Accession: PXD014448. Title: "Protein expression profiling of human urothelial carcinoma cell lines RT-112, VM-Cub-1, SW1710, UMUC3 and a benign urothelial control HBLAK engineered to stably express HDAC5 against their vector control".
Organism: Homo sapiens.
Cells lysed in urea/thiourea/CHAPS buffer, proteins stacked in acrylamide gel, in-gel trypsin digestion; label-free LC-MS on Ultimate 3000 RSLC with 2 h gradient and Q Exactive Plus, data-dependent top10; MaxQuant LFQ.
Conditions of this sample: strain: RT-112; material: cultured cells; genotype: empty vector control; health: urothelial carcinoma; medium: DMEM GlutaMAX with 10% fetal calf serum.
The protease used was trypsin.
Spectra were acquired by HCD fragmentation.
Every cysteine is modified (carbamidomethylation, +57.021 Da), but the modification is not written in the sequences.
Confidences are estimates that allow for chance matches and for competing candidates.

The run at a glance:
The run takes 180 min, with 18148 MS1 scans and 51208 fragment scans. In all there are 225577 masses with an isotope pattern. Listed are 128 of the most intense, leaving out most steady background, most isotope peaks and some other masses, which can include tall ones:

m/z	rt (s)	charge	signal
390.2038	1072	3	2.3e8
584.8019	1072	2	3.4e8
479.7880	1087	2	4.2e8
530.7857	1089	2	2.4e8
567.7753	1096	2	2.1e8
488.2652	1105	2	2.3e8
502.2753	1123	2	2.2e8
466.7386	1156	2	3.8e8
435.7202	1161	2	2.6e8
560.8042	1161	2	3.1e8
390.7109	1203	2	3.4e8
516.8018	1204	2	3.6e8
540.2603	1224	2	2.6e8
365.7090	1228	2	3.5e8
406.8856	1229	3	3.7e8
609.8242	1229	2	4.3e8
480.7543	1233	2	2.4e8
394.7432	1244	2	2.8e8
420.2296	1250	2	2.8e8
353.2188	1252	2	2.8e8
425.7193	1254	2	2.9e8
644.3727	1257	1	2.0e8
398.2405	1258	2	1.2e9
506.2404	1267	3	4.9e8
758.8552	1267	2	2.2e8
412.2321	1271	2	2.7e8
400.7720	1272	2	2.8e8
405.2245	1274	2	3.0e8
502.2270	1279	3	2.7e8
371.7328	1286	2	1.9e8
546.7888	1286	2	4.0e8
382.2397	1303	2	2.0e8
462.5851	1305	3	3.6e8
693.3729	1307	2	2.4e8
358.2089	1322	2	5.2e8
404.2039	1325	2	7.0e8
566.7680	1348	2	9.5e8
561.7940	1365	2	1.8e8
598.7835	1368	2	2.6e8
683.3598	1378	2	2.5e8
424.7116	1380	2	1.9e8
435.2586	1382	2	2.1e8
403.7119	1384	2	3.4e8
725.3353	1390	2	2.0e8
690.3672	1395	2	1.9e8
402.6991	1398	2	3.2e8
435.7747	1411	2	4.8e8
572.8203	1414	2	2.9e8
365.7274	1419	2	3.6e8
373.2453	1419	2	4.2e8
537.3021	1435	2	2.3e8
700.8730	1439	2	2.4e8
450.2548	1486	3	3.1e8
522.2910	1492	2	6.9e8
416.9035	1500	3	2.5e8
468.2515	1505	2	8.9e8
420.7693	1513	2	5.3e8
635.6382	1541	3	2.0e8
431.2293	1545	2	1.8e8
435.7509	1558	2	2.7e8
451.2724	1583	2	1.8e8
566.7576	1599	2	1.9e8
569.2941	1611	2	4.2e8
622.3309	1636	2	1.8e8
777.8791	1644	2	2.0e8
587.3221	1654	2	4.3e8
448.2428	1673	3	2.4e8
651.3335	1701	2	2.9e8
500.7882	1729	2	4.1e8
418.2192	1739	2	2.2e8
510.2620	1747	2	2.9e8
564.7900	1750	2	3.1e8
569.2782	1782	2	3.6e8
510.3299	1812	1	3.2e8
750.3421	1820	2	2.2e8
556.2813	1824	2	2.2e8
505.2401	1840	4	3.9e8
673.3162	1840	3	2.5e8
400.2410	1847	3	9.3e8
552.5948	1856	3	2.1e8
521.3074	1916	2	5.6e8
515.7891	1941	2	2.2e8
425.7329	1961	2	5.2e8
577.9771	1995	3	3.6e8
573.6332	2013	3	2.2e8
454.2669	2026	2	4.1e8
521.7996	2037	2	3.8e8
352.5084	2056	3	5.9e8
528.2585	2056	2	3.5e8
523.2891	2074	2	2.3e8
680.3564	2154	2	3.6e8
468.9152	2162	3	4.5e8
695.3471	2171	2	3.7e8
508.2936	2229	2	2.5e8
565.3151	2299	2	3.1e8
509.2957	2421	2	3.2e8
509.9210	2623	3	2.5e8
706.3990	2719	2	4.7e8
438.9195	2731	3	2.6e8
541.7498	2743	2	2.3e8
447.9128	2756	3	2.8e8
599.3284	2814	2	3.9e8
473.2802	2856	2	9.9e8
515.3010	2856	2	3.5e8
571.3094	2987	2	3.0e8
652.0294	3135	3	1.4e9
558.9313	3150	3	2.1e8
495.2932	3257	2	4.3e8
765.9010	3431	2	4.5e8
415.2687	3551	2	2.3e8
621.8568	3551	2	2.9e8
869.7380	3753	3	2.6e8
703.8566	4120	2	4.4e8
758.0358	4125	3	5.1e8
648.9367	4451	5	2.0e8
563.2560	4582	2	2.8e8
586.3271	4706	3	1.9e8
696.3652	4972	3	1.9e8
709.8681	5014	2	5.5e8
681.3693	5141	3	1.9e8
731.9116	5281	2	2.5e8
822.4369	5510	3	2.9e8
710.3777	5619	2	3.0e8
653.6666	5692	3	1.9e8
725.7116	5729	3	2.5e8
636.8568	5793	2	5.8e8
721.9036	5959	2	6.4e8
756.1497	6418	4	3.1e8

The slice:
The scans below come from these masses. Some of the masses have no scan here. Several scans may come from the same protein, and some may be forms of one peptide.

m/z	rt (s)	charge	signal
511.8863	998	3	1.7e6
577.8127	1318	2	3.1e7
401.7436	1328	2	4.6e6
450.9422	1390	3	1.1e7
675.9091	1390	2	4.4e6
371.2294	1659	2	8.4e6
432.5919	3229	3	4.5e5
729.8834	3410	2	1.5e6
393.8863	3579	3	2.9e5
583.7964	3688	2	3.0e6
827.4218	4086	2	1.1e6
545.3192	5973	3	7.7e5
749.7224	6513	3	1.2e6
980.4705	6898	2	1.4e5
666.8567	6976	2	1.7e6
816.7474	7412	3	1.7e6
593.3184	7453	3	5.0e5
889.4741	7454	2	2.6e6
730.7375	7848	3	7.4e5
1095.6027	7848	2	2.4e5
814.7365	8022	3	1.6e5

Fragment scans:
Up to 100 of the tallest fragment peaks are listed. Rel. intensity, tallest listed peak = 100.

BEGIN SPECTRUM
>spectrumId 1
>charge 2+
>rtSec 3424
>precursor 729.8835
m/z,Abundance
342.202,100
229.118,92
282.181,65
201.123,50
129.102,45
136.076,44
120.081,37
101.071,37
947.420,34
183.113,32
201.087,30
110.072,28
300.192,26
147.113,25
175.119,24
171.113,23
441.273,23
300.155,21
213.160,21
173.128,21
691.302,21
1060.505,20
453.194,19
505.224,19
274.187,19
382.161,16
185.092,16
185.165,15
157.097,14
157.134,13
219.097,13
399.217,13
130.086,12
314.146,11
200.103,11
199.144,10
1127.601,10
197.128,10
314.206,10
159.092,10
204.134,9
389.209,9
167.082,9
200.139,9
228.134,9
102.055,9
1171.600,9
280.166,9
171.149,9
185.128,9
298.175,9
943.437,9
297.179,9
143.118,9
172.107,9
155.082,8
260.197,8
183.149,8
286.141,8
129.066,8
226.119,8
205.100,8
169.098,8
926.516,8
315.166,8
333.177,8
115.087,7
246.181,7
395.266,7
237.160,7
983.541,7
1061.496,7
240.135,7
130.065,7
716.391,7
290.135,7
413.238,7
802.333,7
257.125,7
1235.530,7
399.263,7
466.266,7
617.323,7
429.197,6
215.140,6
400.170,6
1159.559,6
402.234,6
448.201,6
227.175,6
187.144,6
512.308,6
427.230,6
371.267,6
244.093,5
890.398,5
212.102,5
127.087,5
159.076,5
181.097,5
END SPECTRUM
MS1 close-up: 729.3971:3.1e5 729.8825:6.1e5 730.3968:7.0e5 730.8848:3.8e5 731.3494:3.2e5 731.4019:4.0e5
Match: VTVVLGAQWGDEGK (secure)
From: Adenylosuccinate synthetase isozyme 2 (ADSS2, P30520) (or a close relative)
Peak identities: 101.071 = imm(Q), 102.055 = imm(E), 129.102 = y1-H2O, 130.086 = y1-NH3, 147.113 = y1, 159.092 = imm(W), 173.128 = a2, 183.113 = b2-H2O, 201.123 = b2, 204.134 = y2, 257.125 = int GAQ, 282.181 = b3-H2O, 300.192 = b3, 315.166 = y3-H2O, 333.177 = y3, 371.267 = a4, 399.263 = b4, 448.201 = y4, 505.224 = y5, 691.302 = y6, 802.333 = y7-NH3, 890.398 = y8, 947.420 = y9, 1060.505 = y10

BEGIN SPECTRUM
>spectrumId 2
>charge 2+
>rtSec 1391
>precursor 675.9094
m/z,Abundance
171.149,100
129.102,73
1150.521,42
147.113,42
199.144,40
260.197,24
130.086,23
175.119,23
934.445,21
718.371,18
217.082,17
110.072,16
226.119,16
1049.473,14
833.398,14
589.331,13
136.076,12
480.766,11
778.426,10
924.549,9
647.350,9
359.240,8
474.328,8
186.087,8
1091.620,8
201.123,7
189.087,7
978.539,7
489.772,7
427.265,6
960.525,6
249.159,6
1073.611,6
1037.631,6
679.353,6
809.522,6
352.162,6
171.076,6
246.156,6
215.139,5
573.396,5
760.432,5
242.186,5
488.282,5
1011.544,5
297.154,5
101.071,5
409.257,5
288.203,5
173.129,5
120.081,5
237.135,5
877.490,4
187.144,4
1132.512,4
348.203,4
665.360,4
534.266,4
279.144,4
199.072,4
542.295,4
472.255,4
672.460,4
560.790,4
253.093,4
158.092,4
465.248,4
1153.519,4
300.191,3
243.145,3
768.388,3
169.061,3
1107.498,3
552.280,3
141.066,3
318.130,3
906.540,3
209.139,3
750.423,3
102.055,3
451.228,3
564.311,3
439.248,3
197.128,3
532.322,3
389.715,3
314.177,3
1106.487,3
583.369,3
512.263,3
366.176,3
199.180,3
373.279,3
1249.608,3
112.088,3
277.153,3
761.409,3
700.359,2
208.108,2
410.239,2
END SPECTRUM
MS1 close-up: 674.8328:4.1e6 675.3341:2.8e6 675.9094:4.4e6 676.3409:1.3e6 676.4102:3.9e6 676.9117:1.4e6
Match: ANKLDHVVTIIK (secure)
From: Protein arginine N-methyltransferase 1 (PRMT1, Q99873)
Peak identities: 110.072 = imm(H), 129.102 = y1-H2O, 130.086 = y1-NH3, 147.113 = y1, 158.092 = a2, 169.061 = b2-NH3, 186.087 = b2, 242.186 = y2-H2O, 260.197 = y2, 297.154 = b3-NH3, 314.177 = b3, 352.162 = int DHV, 366.176 = int LDH, 373.279 = y3, 389.715 = b7++, 409.257 = b4-H2O, 410.239 = b4-NH3, 427.265 = b4, 439.248 = b8++, 451.228 = int DHVV, 465.248 = int LDHV, 474.328 = y4, 480.766 = b9-H2O++, 489.772 = b9++, 542.295 = b5, 573.396 = y5, 583.369 = y10++, 672.460 = y6, 679.353 = b6, 750.423 = a7, 778.426 = b7, 809.522 = y7, 877.490 = b8, 906.540 = y8-H2O, 924.549 = y8, 960.525 = b9-H2O, 978.539 = b9, 1037.631 = y9, 1073.611 = b10-H2O, 1091.620 = b10
Apparently also in the isolation window: VVTDTDETELAR (2+), giving 175.119 = y1, 199.144 = b2, 246.156 = y2, 300.191 = b3, 359.240 = y3, 488.282 = y4, 589.331 = y5, 718.371 = y6, 833.398 = y7, 934.445 = y8, 1049.473 = y9, 1150.521 = y10

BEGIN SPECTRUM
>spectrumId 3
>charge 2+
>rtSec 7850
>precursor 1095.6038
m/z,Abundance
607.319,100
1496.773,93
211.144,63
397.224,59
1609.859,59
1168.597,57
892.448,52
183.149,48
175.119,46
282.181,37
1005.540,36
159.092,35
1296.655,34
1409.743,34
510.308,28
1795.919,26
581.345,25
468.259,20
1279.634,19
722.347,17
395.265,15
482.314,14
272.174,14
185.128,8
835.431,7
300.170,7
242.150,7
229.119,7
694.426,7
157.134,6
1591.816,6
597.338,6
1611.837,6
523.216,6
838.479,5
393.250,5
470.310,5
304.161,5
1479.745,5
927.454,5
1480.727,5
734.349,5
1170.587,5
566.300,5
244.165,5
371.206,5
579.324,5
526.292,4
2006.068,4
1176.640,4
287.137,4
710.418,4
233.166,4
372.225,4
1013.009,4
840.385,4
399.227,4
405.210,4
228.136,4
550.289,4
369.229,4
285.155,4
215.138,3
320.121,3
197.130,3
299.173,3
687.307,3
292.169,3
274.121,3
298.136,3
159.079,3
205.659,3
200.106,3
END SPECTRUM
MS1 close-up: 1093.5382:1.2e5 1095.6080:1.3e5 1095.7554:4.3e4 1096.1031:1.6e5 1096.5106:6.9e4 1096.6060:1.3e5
Match: ALPLWLSLQYLGLDGFVER (secure)
From: Pyridoxal-dependent decarboxylase domain-containing protein 1 (PDXDC1, Q6P996) (or a close relative)
Peak identities: 157.134 = a2, 159.092 = imm(W), 175.119 = y1, 183.149 = int LP-CO, 185.128 = b2, 211.144 = int LP, 229.119 = int LD, 242.150 = int LQ, 272.174 = int LW-CO, 282.181 = b3, 287.137 = y2-NH3, 300.170 = int LW, 304.161 = y2, 320.121 = int DGF, 395.265 = b4, 397.224 = int PLW, 405.210 = int LQY, 510.308 = int LPLW, 581.345 = b5, 597.338 = int PLWLS, 607.319 = y5, 694.426 = b6, 710.418 = int PLWLSL, 722.347 = y6, 835.431 = y7, 892.448 = y8, 1005.540 = y9, 1168.597 = y10, 1279.634 = y11-NH3, 1296.655 = y11, 1409.743 = y12, 1479.745 = y13-NH3, 1496.773 = y13, 1609.859 = y14, 1795.919 = y15, 2006.068 = y17

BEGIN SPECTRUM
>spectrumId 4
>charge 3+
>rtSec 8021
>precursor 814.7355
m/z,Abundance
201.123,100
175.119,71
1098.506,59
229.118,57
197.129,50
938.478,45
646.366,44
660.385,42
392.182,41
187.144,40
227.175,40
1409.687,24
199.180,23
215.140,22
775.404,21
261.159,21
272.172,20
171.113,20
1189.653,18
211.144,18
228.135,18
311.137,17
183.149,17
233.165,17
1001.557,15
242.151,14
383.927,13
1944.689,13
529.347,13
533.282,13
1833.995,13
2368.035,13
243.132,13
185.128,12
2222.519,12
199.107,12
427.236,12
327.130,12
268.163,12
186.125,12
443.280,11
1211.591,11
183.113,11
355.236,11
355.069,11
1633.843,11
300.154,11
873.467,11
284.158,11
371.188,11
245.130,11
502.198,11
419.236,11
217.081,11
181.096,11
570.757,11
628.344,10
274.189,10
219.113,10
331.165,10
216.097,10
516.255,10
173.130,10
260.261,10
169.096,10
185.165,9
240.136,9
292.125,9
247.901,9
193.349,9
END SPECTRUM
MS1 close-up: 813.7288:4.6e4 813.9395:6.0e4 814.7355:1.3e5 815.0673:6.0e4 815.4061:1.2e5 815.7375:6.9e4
Match: DLYYFLFAPTLCYELNFPR (secure)
From: Diacylglycerol O-acyltransferase 1 (DGAT1, O75907)
Peak identities: 175.119 = y1, 201.123 = a2, 229.118 = b2, 272.172 = y2, 392.182 = b3, 419.236 = y3, 516.255 = y4-NH3, 533.282 = y4, 646.366 = y5, 775.404 = y6, 938.478 = y7, 1098.506 = y8, 1211.591 = y9, 1409.687 = y11

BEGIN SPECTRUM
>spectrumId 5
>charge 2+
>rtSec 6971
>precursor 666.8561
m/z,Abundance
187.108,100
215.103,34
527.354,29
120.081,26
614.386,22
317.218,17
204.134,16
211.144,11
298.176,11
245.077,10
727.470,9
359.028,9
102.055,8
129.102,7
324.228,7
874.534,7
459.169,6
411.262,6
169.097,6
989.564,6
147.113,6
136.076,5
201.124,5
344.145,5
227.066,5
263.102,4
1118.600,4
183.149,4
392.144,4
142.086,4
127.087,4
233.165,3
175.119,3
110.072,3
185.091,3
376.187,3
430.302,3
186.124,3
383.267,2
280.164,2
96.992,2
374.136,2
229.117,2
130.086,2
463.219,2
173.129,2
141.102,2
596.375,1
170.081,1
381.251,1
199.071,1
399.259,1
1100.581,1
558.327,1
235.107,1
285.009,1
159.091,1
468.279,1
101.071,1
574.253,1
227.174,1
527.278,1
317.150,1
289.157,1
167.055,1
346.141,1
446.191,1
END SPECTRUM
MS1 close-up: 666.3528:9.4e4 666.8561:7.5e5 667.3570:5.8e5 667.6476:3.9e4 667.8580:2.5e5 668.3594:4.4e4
Match: DVEDFLSPLLGK (secure)
From: Large ribosomal subunit protein mL49 (MRPL49, Q13405)
Peak identities: 102.055 = imm(E), 120.081 = imm(F), 129.102 = y1-H2O, 130.086 = y1-NH3, 147.113 = y1, 173.129 = int LS-CO, 183.149 = int PL-CO, 185.091 = int SP, 186.124 = y2-H2O, 187.108 = a2, 201.124 = int LS, 204.134 = y2, 211.144 = int PL, 215.103 = b2, 227.066 = int ED-H2O, 227.174 = int LL, 229.117 = int VE, 235.107 = int DF-CO, 245.077 = int ED, 263.102 = int DF, 280.164 = int LSP-H2O, 298.176 = int LSP, 317.218 = y3, 324.228 = int PLL, 344.145 = b3, 374.136 = int EDF-H2O, 376.187 = int DFL, 381.251 = int PLLG, 392.144 = int EDF, 411.262 = int LSPL, 430.302 = y4, 459.169 = b4, 463.219 = int DFLS, 527.354 = y5, 596.375 = y6-H2O, 614.386 = y6, 727.470 = y7, 874.534 = y8, 989.564 = y9, 1118.600 = y10

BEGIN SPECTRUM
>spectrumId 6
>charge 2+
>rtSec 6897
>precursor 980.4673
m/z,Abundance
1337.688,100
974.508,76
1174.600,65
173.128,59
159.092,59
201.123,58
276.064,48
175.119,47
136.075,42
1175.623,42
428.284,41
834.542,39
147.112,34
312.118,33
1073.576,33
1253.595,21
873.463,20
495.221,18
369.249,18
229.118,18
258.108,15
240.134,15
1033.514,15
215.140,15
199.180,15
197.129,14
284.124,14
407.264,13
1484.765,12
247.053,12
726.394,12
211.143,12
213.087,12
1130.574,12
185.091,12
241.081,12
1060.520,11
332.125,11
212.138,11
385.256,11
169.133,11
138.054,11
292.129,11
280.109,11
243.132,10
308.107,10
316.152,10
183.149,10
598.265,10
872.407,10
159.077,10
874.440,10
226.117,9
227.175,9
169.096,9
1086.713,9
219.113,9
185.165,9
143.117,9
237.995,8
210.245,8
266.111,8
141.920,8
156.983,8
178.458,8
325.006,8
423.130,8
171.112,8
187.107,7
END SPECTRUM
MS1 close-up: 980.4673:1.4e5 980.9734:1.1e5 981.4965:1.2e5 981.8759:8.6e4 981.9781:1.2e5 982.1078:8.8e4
Match: TVDCFYTVTFYGALFR (secure)
From: Dual specificity mitogen-activated protein kinase kinase 3 (MAP2K3, P46734)
Peak identities: 136.075 = imm(Y), 173.128 = a2, 175.119 = y1, 201.123 = b2, 292.129 = int YGA, 316.152 = b3, 423.130 = int DCF, 726.394 = y6, 873.463 = y7, 974.508 = y8, 1073.576 = y9, 1337.688 = y11, 1484.765 = y12

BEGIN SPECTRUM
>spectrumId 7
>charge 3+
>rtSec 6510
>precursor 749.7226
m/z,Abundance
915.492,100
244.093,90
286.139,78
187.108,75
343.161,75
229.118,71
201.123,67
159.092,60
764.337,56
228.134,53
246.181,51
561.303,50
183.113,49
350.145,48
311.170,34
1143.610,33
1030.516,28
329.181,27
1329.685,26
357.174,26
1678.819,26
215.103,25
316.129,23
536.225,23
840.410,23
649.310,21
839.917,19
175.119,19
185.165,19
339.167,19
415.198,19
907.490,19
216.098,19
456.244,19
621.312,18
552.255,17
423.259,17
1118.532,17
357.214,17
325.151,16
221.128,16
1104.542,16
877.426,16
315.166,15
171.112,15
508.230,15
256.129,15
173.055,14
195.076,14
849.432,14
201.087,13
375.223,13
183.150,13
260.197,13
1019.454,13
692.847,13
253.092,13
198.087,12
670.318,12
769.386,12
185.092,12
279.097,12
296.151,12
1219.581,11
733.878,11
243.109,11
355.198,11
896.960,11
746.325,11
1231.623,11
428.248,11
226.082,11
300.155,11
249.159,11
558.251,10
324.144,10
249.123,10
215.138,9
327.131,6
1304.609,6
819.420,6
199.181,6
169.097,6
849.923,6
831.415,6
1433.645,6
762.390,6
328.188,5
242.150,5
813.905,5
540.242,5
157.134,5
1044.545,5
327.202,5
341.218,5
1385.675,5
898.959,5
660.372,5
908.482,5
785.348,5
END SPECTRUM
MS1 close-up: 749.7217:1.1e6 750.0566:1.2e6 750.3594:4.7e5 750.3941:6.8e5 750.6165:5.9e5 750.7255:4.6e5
Match: IDGAVIPDHWLDPSAVWEVK (secure)
From: DNA ligase 1 (LIG1, P18858)
Peak identities: 159.092 = imm(W), 201.123 = a2, 228.134 = int GAV, 229.118 = b2, 244.093 = int DGA, 246.181 = y2, 256.129 = int PSA, 286.139 = b3, 329.181 = a4, 339.167 = b4-H2O, 341.218 = int GAVI, 343.161 = int DGAV, 350.145 = int PDH, 355.198 = int PSAV, 357.174 = b4, 357.214 = y3-H2O, 375.223 = y3, 415.198 = int WLD, 428.248 = a5, 456.244 = b5, 536.225 = int PDHW, 552.255 = int DHWL, 561.303 = y4, 649.310 = int PDHWL, 660.372 = y5, 670.318 = int PSAVWE, 733.878 = y12++, 764.337 = int PDHWLD, 839.917 = y14++, 915.492 = y8, 1030.516 = y9, 1104.542 = b10, 1143.610 = y10, 1329.685 = y11, 1678.819 = y14

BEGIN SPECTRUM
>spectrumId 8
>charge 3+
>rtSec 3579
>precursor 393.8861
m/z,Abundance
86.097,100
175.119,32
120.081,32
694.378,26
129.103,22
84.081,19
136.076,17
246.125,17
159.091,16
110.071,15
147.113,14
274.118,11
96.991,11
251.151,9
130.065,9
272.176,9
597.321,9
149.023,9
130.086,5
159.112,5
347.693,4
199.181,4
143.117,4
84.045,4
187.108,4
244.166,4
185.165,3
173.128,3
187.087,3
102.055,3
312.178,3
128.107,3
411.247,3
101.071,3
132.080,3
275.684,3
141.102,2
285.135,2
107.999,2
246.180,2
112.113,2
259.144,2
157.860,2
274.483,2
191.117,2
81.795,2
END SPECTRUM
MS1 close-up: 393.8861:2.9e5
Match: VSWLPWVHR (secure)
From: Transmembrane channel-like protein 6 (TMC6, Q7Z403)
Peak identities: 86.097 = imm(L/I), 110.071 = imm(H), 159.091 = imm(W), 159.112 = a2, 175.119 = y1, 187.108 = b2, 246.125 = int SW-CO, 274.118 = int SW, 312.178 = y2, 347.693 = y5++, 411.247 = y3, 597.321 = y4, 694.378 = y5

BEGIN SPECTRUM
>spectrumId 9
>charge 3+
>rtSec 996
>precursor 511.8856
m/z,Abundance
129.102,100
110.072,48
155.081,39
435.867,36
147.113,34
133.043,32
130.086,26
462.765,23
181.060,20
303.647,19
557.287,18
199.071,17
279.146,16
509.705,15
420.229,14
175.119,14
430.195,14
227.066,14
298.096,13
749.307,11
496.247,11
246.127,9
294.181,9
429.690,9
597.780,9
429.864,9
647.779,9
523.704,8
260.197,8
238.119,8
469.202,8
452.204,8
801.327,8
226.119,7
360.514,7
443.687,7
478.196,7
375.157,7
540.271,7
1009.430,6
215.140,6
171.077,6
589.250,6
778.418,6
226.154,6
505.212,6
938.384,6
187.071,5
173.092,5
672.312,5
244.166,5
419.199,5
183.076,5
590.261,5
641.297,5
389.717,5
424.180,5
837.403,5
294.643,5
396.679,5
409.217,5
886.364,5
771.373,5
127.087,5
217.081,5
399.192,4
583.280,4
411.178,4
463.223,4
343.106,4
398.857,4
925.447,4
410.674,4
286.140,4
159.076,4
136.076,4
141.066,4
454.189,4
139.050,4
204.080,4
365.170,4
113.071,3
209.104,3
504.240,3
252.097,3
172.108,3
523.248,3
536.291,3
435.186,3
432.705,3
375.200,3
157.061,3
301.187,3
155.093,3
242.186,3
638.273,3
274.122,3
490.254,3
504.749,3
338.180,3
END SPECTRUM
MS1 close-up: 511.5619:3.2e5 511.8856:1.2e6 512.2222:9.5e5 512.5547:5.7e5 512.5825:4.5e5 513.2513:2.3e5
Match: none found

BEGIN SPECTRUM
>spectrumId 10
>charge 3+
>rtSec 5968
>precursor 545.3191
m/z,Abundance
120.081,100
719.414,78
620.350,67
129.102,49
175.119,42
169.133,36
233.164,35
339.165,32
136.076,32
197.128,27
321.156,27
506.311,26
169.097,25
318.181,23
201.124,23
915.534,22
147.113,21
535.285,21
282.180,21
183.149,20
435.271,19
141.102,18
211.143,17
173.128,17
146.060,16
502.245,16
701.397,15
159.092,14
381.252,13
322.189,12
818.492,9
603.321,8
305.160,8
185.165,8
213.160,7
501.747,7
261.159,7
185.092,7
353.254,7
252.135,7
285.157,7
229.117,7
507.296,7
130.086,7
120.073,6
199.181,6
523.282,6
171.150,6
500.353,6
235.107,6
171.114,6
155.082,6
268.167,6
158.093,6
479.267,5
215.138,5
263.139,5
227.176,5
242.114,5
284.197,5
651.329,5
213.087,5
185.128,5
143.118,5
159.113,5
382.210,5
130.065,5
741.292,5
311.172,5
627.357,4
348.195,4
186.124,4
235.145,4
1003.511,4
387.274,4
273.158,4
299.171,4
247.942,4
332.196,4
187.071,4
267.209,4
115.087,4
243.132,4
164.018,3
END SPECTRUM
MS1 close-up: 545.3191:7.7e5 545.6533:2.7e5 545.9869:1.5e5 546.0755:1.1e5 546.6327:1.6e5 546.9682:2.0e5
Match: APLVPPGSPVVNALFR (secure)
From: Inositol-3-phosphate synthase 1 (ISYNA1, Q9NPH2)
Peak identities: 120.081 = imm(F), 141.102 = a2, 155.082 = int PG, 158.093 = y1-NH3, 169.097 = b2, 169.133 = int VP-CO, 175.119 = y1, 183.149 = int PL-CO, 185.092 = int SP, 185.128 = int AL, 185.165 = int LV-CO, 197.128 = int VP, 211.143 = int PL, 213.160 = int LV, 233.164 = int LF-CO, 242.114 = int PGS, 252.135 = int PPG, 261.159 = int LF, 282.180 = b3, 285.157 = int VNA, 299.171 = int NAL, 305.160 = y2-NH3, 322.189 = y2, 332.196 = int ALF, 339.165 = int PPGS, 353.254 = a4, 381.252 = b4, 435.271 = y3, 506.311 = y4, 603.321 = y5-NH3, 620.350 = y5, 627.357 = y12++, 701.397 = b8-H2O, 719.414 = b8, 818.492 = y7, 915.534 = b10

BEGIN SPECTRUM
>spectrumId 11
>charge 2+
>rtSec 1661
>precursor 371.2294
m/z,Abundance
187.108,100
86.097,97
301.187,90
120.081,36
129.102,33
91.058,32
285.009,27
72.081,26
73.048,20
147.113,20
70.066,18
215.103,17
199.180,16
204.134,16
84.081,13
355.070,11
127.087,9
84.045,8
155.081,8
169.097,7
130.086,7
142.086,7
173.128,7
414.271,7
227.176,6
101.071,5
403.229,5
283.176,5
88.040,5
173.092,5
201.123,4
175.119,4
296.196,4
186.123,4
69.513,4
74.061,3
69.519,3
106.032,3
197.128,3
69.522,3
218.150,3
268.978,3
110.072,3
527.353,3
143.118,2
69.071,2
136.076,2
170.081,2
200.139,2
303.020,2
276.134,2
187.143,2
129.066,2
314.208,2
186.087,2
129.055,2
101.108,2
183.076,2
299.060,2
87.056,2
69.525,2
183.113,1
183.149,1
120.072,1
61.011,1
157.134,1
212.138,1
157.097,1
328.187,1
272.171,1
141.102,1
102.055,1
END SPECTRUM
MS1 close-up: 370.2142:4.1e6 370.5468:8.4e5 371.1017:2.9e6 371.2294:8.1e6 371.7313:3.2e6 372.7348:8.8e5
Match: DVLIPGK (probable)
From: Endoplasmic reticulum resident protein 44 (ERP44, Q9BS26)
Peak identities: 70.066 = imm(P), 72.081 = imm(V), 84.081 = imm(K-NH3), 86.097 = imm(L/I), 88.040 = a1, 101.108 = imm(K), 127.087 = int PG-CO, 129.102 = y1-H2O, 130.086 = y1-NH3, 147.113 = y1, 155.081 = int PG, 186.123 = y2-H2O, 187.108 = a2, 199.180 = int LI-CO, 204.134 = y2, 215.103 = b2, 227.176 = int LI, 283.176 = y3-H2O, 301.187 = y3, 328.187 = b3, 414.271 = y4, 527.353 = y5

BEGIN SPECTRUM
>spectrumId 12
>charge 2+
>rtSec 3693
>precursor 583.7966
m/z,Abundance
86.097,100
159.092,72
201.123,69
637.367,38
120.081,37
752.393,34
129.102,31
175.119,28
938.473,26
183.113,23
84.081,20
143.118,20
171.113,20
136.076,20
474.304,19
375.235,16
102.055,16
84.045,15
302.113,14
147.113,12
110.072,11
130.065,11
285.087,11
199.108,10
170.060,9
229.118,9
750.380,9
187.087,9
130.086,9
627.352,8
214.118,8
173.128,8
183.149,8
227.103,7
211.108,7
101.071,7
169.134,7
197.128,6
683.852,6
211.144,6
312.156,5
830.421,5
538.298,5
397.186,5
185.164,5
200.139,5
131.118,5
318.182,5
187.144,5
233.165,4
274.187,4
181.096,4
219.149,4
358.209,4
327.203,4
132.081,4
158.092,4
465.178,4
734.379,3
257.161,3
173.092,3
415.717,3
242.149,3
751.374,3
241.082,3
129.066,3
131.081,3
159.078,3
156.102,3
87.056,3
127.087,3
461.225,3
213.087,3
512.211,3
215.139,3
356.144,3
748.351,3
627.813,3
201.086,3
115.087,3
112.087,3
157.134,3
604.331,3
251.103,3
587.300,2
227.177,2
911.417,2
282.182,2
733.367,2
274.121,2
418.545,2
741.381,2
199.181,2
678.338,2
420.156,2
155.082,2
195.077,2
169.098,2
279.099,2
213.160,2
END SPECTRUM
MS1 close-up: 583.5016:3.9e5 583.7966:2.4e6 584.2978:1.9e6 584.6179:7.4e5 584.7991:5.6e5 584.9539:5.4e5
Match: EVWDYVTVR (secure)
From: Retinoid-inducible serine carboxypeptidase (SCPEP1, Q9HB40)
Peak identities: 84.045 = imm(E-H2O), 102.055 = a1, 112.087 = imm(R-NH3), 136.076 = imm(Y), 158.092 = y1-NH3, 159.092 = imm(W), 175.119 = y1, 201.123 = a2, 211.108 = b2-H2O, 229.118 = b2, 257.161 = y2-NH3, 274.187 = y2, 358.209 = y3-NH3, 375.235 = y3, 397.186 = b3-H2O, 461.225 = y7-NH3++, 465.178 = int WDY, 474.304 = y4, 512.211 = b4-H2O, 637.367 = y5, 734.379 = y6-H2O, 752.393 = y6, 938.473 = y7

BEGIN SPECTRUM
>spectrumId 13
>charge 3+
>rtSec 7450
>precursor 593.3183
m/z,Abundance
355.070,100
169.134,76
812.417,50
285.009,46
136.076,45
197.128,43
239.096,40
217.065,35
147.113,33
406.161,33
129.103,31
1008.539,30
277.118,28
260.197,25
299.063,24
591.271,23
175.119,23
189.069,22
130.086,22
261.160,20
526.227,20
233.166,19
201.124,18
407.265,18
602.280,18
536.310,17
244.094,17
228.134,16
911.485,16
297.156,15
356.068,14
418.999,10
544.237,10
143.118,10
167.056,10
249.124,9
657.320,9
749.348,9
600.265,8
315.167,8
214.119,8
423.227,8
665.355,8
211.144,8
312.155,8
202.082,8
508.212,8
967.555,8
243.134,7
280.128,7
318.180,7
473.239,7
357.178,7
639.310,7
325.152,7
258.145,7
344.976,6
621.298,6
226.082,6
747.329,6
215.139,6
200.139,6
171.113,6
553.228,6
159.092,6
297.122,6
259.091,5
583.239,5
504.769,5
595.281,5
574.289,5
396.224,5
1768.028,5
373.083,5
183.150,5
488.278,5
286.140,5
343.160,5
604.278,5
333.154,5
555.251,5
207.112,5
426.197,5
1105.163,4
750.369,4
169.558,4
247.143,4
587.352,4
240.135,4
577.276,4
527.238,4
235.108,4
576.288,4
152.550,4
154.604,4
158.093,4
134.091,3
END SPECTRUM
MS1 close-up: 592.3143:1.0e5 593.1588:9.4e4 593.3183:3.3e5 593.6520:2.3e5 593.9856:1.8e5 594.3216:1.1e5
Match: ENVNSLLPVFEEFLK (secure)
From: Stalled ribosome sensor GCN1 (GCN1, Q92616)
Peak identities: 129.103 = y1-H2O, 130.086 = y1-NH3, 147.113 = y1, 226.082 = b2-H2O, 244.094 = b2, 260.197 = y2, 315.167 = a3, 325.152 = b3-H2O, 343.160 = b3, 406.161 = int FEE, 407.265 = y3, 473.239 = int PVFE, 504.769 = y8++, 526.227 = b5-H2O, 536.310 = y4, 544.237 = b5, 553.228 = int FEEF, 602.280 = int PVFEE, 639.310 = b6-H2O, 657.320 = b6, 665.355 = y5, 749.348 = int PVFEEF, 812.417 = y6, 911.485 = y7, 1008.539 = y8

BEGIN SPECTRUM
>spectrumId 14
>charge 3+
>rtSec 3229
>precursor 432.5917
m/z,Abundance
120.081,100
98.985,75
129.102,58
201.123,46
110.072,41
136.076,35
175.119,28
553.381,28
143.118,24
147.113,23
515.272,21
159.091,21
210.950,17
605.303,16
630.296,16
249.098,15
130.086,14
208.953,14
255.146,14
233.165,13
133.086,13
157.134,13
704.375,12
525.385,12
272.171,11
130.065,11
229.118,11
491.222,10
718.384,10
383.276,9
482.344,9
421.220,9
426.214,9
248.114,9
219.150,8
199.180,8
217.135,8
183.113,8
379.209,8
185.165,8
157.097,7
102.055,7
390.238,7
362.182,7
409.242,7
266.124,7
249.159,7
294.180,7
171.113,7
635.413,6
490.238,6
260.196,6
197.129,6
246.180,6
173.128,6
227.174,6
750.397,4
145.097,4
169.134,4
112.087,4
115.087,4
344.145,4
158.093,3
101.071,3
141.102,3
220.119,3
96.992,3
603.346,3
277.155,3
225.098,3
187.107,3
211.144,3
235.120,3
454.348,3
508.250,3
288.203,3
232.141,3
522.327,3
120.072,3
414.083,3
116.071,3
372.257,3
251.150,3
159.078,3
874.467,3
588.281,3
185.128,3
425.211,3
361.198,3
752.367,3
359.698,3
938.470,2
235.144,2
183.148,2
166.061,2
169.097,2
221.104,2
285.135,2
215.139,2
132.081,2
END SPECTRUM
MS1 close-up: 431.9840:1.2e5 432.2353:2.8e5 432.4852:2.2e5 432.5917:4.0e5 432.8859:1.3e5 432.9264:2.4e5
Match: RIIVAIDGWPR (secure)
From: Exosome complex exonuclease RRP44 (DIS3, Q9Y2L1)
Peak identities: 112.087 = imm(R-NH3), 158.093 = y1-NH3, 159.091 = imm(W), 175.119 = y1, 233.165 = b4-NH3++, 255.146 = y2-NH3, 272.171 = y2, 383.276 = b3, 454.348 = a4, 482.344 = b4, 515.272 = y4, 525.385 = a5, 553.381 = b5, 630.296 = y5

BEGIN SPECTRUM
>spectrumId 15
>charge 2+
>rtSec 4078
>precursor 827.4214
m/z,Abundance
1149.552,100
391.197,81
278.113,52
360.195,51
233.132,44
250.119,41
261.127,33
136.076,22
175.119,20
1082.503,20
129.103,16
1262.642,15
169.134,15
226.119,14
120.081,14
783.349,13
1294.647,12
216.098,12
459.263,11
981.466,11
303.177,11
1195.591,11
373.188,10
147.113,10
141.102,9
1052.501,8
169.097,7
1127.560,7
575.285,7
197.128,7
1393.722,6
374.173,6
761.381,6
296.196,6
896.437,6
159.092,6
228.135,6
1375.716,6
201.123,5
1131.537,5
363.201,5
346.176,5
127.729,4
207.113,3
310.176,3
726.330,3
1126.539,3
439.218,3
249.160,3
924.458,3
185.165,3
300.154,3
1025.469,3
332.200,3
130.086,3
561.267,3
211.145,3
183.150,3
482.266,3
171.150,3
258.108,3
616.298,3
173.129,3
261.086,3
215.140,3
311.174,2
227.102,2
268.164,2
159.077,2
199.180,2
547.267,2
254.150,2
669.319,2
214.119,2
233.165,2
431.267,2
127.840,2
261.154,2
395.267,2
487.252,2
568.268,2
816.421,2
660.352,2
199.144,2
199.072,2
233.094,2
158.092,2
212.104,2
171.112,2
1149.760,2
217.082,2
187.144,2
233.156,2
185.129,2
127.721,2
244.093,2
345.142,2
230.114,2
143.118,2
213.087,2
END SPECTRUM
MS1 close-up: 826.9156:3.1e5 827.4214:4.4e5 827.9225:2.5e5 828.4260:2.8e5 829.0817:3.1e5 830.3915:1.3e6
Match: M[Oxidation]IVVLGEIGGTEEYK (secure)
From: ATP-citrate synthase (ACLY, P53396)
Peak identities: 129.103 = y1-H2O, 130.086 = y1-NH3, 136.076 = imm(Y), 147.113 = y1, 197.128 = b2-CH4SO, 216.098 = int GGT, 228.135 = int IGG, 233.132 = a2, 261.127 = b2, 296.196 = b3-CH4SO, 300.154 = int LGE, 310.176 = y2, 332.200 = a3, 345.142 = int GGTE, 360.195 = b3, 395.267 = b4-CH4SO, 431.267 = a4, 439.218 = y3, 459.263 = b4, 568.268 = y4, 726.330 = y6, 783.349 = y7, 896.437 = y8, 1025.469 = y9, 1082.503 = y10, 1195.591 = y11, 1294.647 = y12, 1375.716 = y13-H2O, 1393.722 = y13

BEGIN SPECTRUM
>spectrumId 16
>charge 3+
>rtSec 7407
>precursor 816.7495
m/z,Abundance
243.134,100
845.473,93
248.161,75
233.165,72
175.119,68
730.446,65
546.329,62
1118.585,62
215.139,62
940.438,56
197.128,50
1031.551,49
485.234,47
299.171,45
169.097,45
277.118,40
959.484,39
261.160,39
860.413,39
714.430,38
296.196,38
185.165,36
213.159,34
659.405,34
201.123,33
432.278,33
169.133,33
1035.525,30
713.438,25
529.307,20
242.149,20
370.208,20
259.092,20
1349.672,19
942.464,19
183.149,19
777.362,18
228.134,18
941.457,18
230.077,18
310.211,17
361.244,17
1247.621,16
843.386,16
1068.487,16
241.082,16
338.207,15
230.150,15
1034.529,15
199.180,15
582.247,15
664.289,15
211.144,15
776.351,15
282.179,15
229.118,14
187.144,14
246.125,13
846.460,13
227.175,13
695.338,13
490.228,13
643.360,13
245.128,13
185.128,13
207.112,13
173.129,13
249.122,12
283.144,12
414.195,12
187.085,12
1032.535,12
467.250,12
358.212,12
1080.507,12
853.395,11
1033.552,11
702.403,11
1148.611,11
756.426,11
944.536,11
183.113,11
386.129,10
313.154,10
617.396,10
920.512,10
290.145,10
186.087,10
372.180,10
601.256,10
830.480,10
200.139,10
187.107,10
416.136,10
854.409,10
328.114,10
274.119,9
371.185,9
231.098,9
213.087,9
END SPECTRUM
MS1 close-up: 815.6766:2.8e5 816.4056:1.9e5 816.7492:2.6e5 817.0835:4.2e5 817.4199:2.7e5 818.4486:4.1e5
Match: LFNDSSPVVLEESWDALNAITK (secure)
From: Stalled ribosome sensor GCN1 (GCN1, Q92616)
Peak identities: 230.150 = y2-H2O, 233.165 = a2, 248.161 = y2, 261.160 = b2, 296.196 = int PVV, 299.171 = int ALN, 361.244 = y3, 370.208 = int ALNA, 414.195 = int DALN, 432.278 = y4, 490.228 = b4, 546.329 = y5, 659.405 = y6, 664.289 = b6, 730.446 = y7, 843.386 = b8-NH3, 845.473 = y8, 860.413 = b8, 942.464 = b9-NH3, 959.484 = b9, 1031.551 = y9, 1118.585 = y10, 1247.621 = y11

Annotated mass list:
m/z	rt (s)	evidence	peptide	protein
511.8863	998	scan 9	unknown	-
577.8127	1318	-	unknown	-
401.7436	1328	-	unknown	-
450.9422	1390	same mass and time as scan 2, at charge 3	ANKLDHVVTIIK	PRMT1
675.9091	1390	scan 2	ANKLDHVVTIIK	PRMT1
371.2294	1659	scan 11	DVLIPGK	ERP44
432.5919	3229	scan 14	RIIVAIDGWPR	DIS3
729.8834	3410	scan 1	VTVVLGAQWGDEGK	ADSS2 (or a close relative)
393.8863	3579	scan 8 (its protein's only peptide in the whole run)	VSWLPWVHR	TMC6 (rests on one peptide)
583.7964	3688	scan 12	EVWDYVTVR	SCPEP1
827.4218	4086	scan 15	M[Oxidation]IVVLGEIGGTEEYK	ACLY
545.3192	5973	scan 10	APLVPPGSPVVNALFR	ISYNA1
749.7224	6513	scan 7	IDGAVIPDHWLDPSAVWEVK	LIG1
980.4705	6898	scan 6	TVDCFYTVTFYGALFR	MAP2K3
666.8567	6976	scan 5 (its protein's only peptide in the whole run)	DVEDFLSPLLGK	MRPL49 (rests on one peptide)
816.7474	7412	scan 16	LFNDSSPVVLEESWDALNAITK	GCN1
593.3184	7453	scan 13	ENVNSLLPVFEEFLK	GCN1
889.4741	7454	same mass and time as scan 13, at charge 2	ENVNSLLPVFEEFLK	GCN1
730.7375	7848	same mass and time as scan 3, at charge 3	ALPLWLSLQYLGLDGFVER	PDXDC1 (or a close relative)
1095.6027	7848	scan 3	ALPLWLSLQYLGLDGFVER	PDXDC1 (or a close relative)
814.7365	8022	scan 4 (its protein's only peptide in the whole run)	DLYYFLFAPTLCYELNFPR	DGAT1 (rests on one peptide)

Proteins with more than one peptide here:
- Scans 13 and 16: 2 peptides of Stalled ribosome sensor GCN1 (GCN1, Q92616). These scans cover residues 1290-1304 and 2200-2221 of its 2671 residues.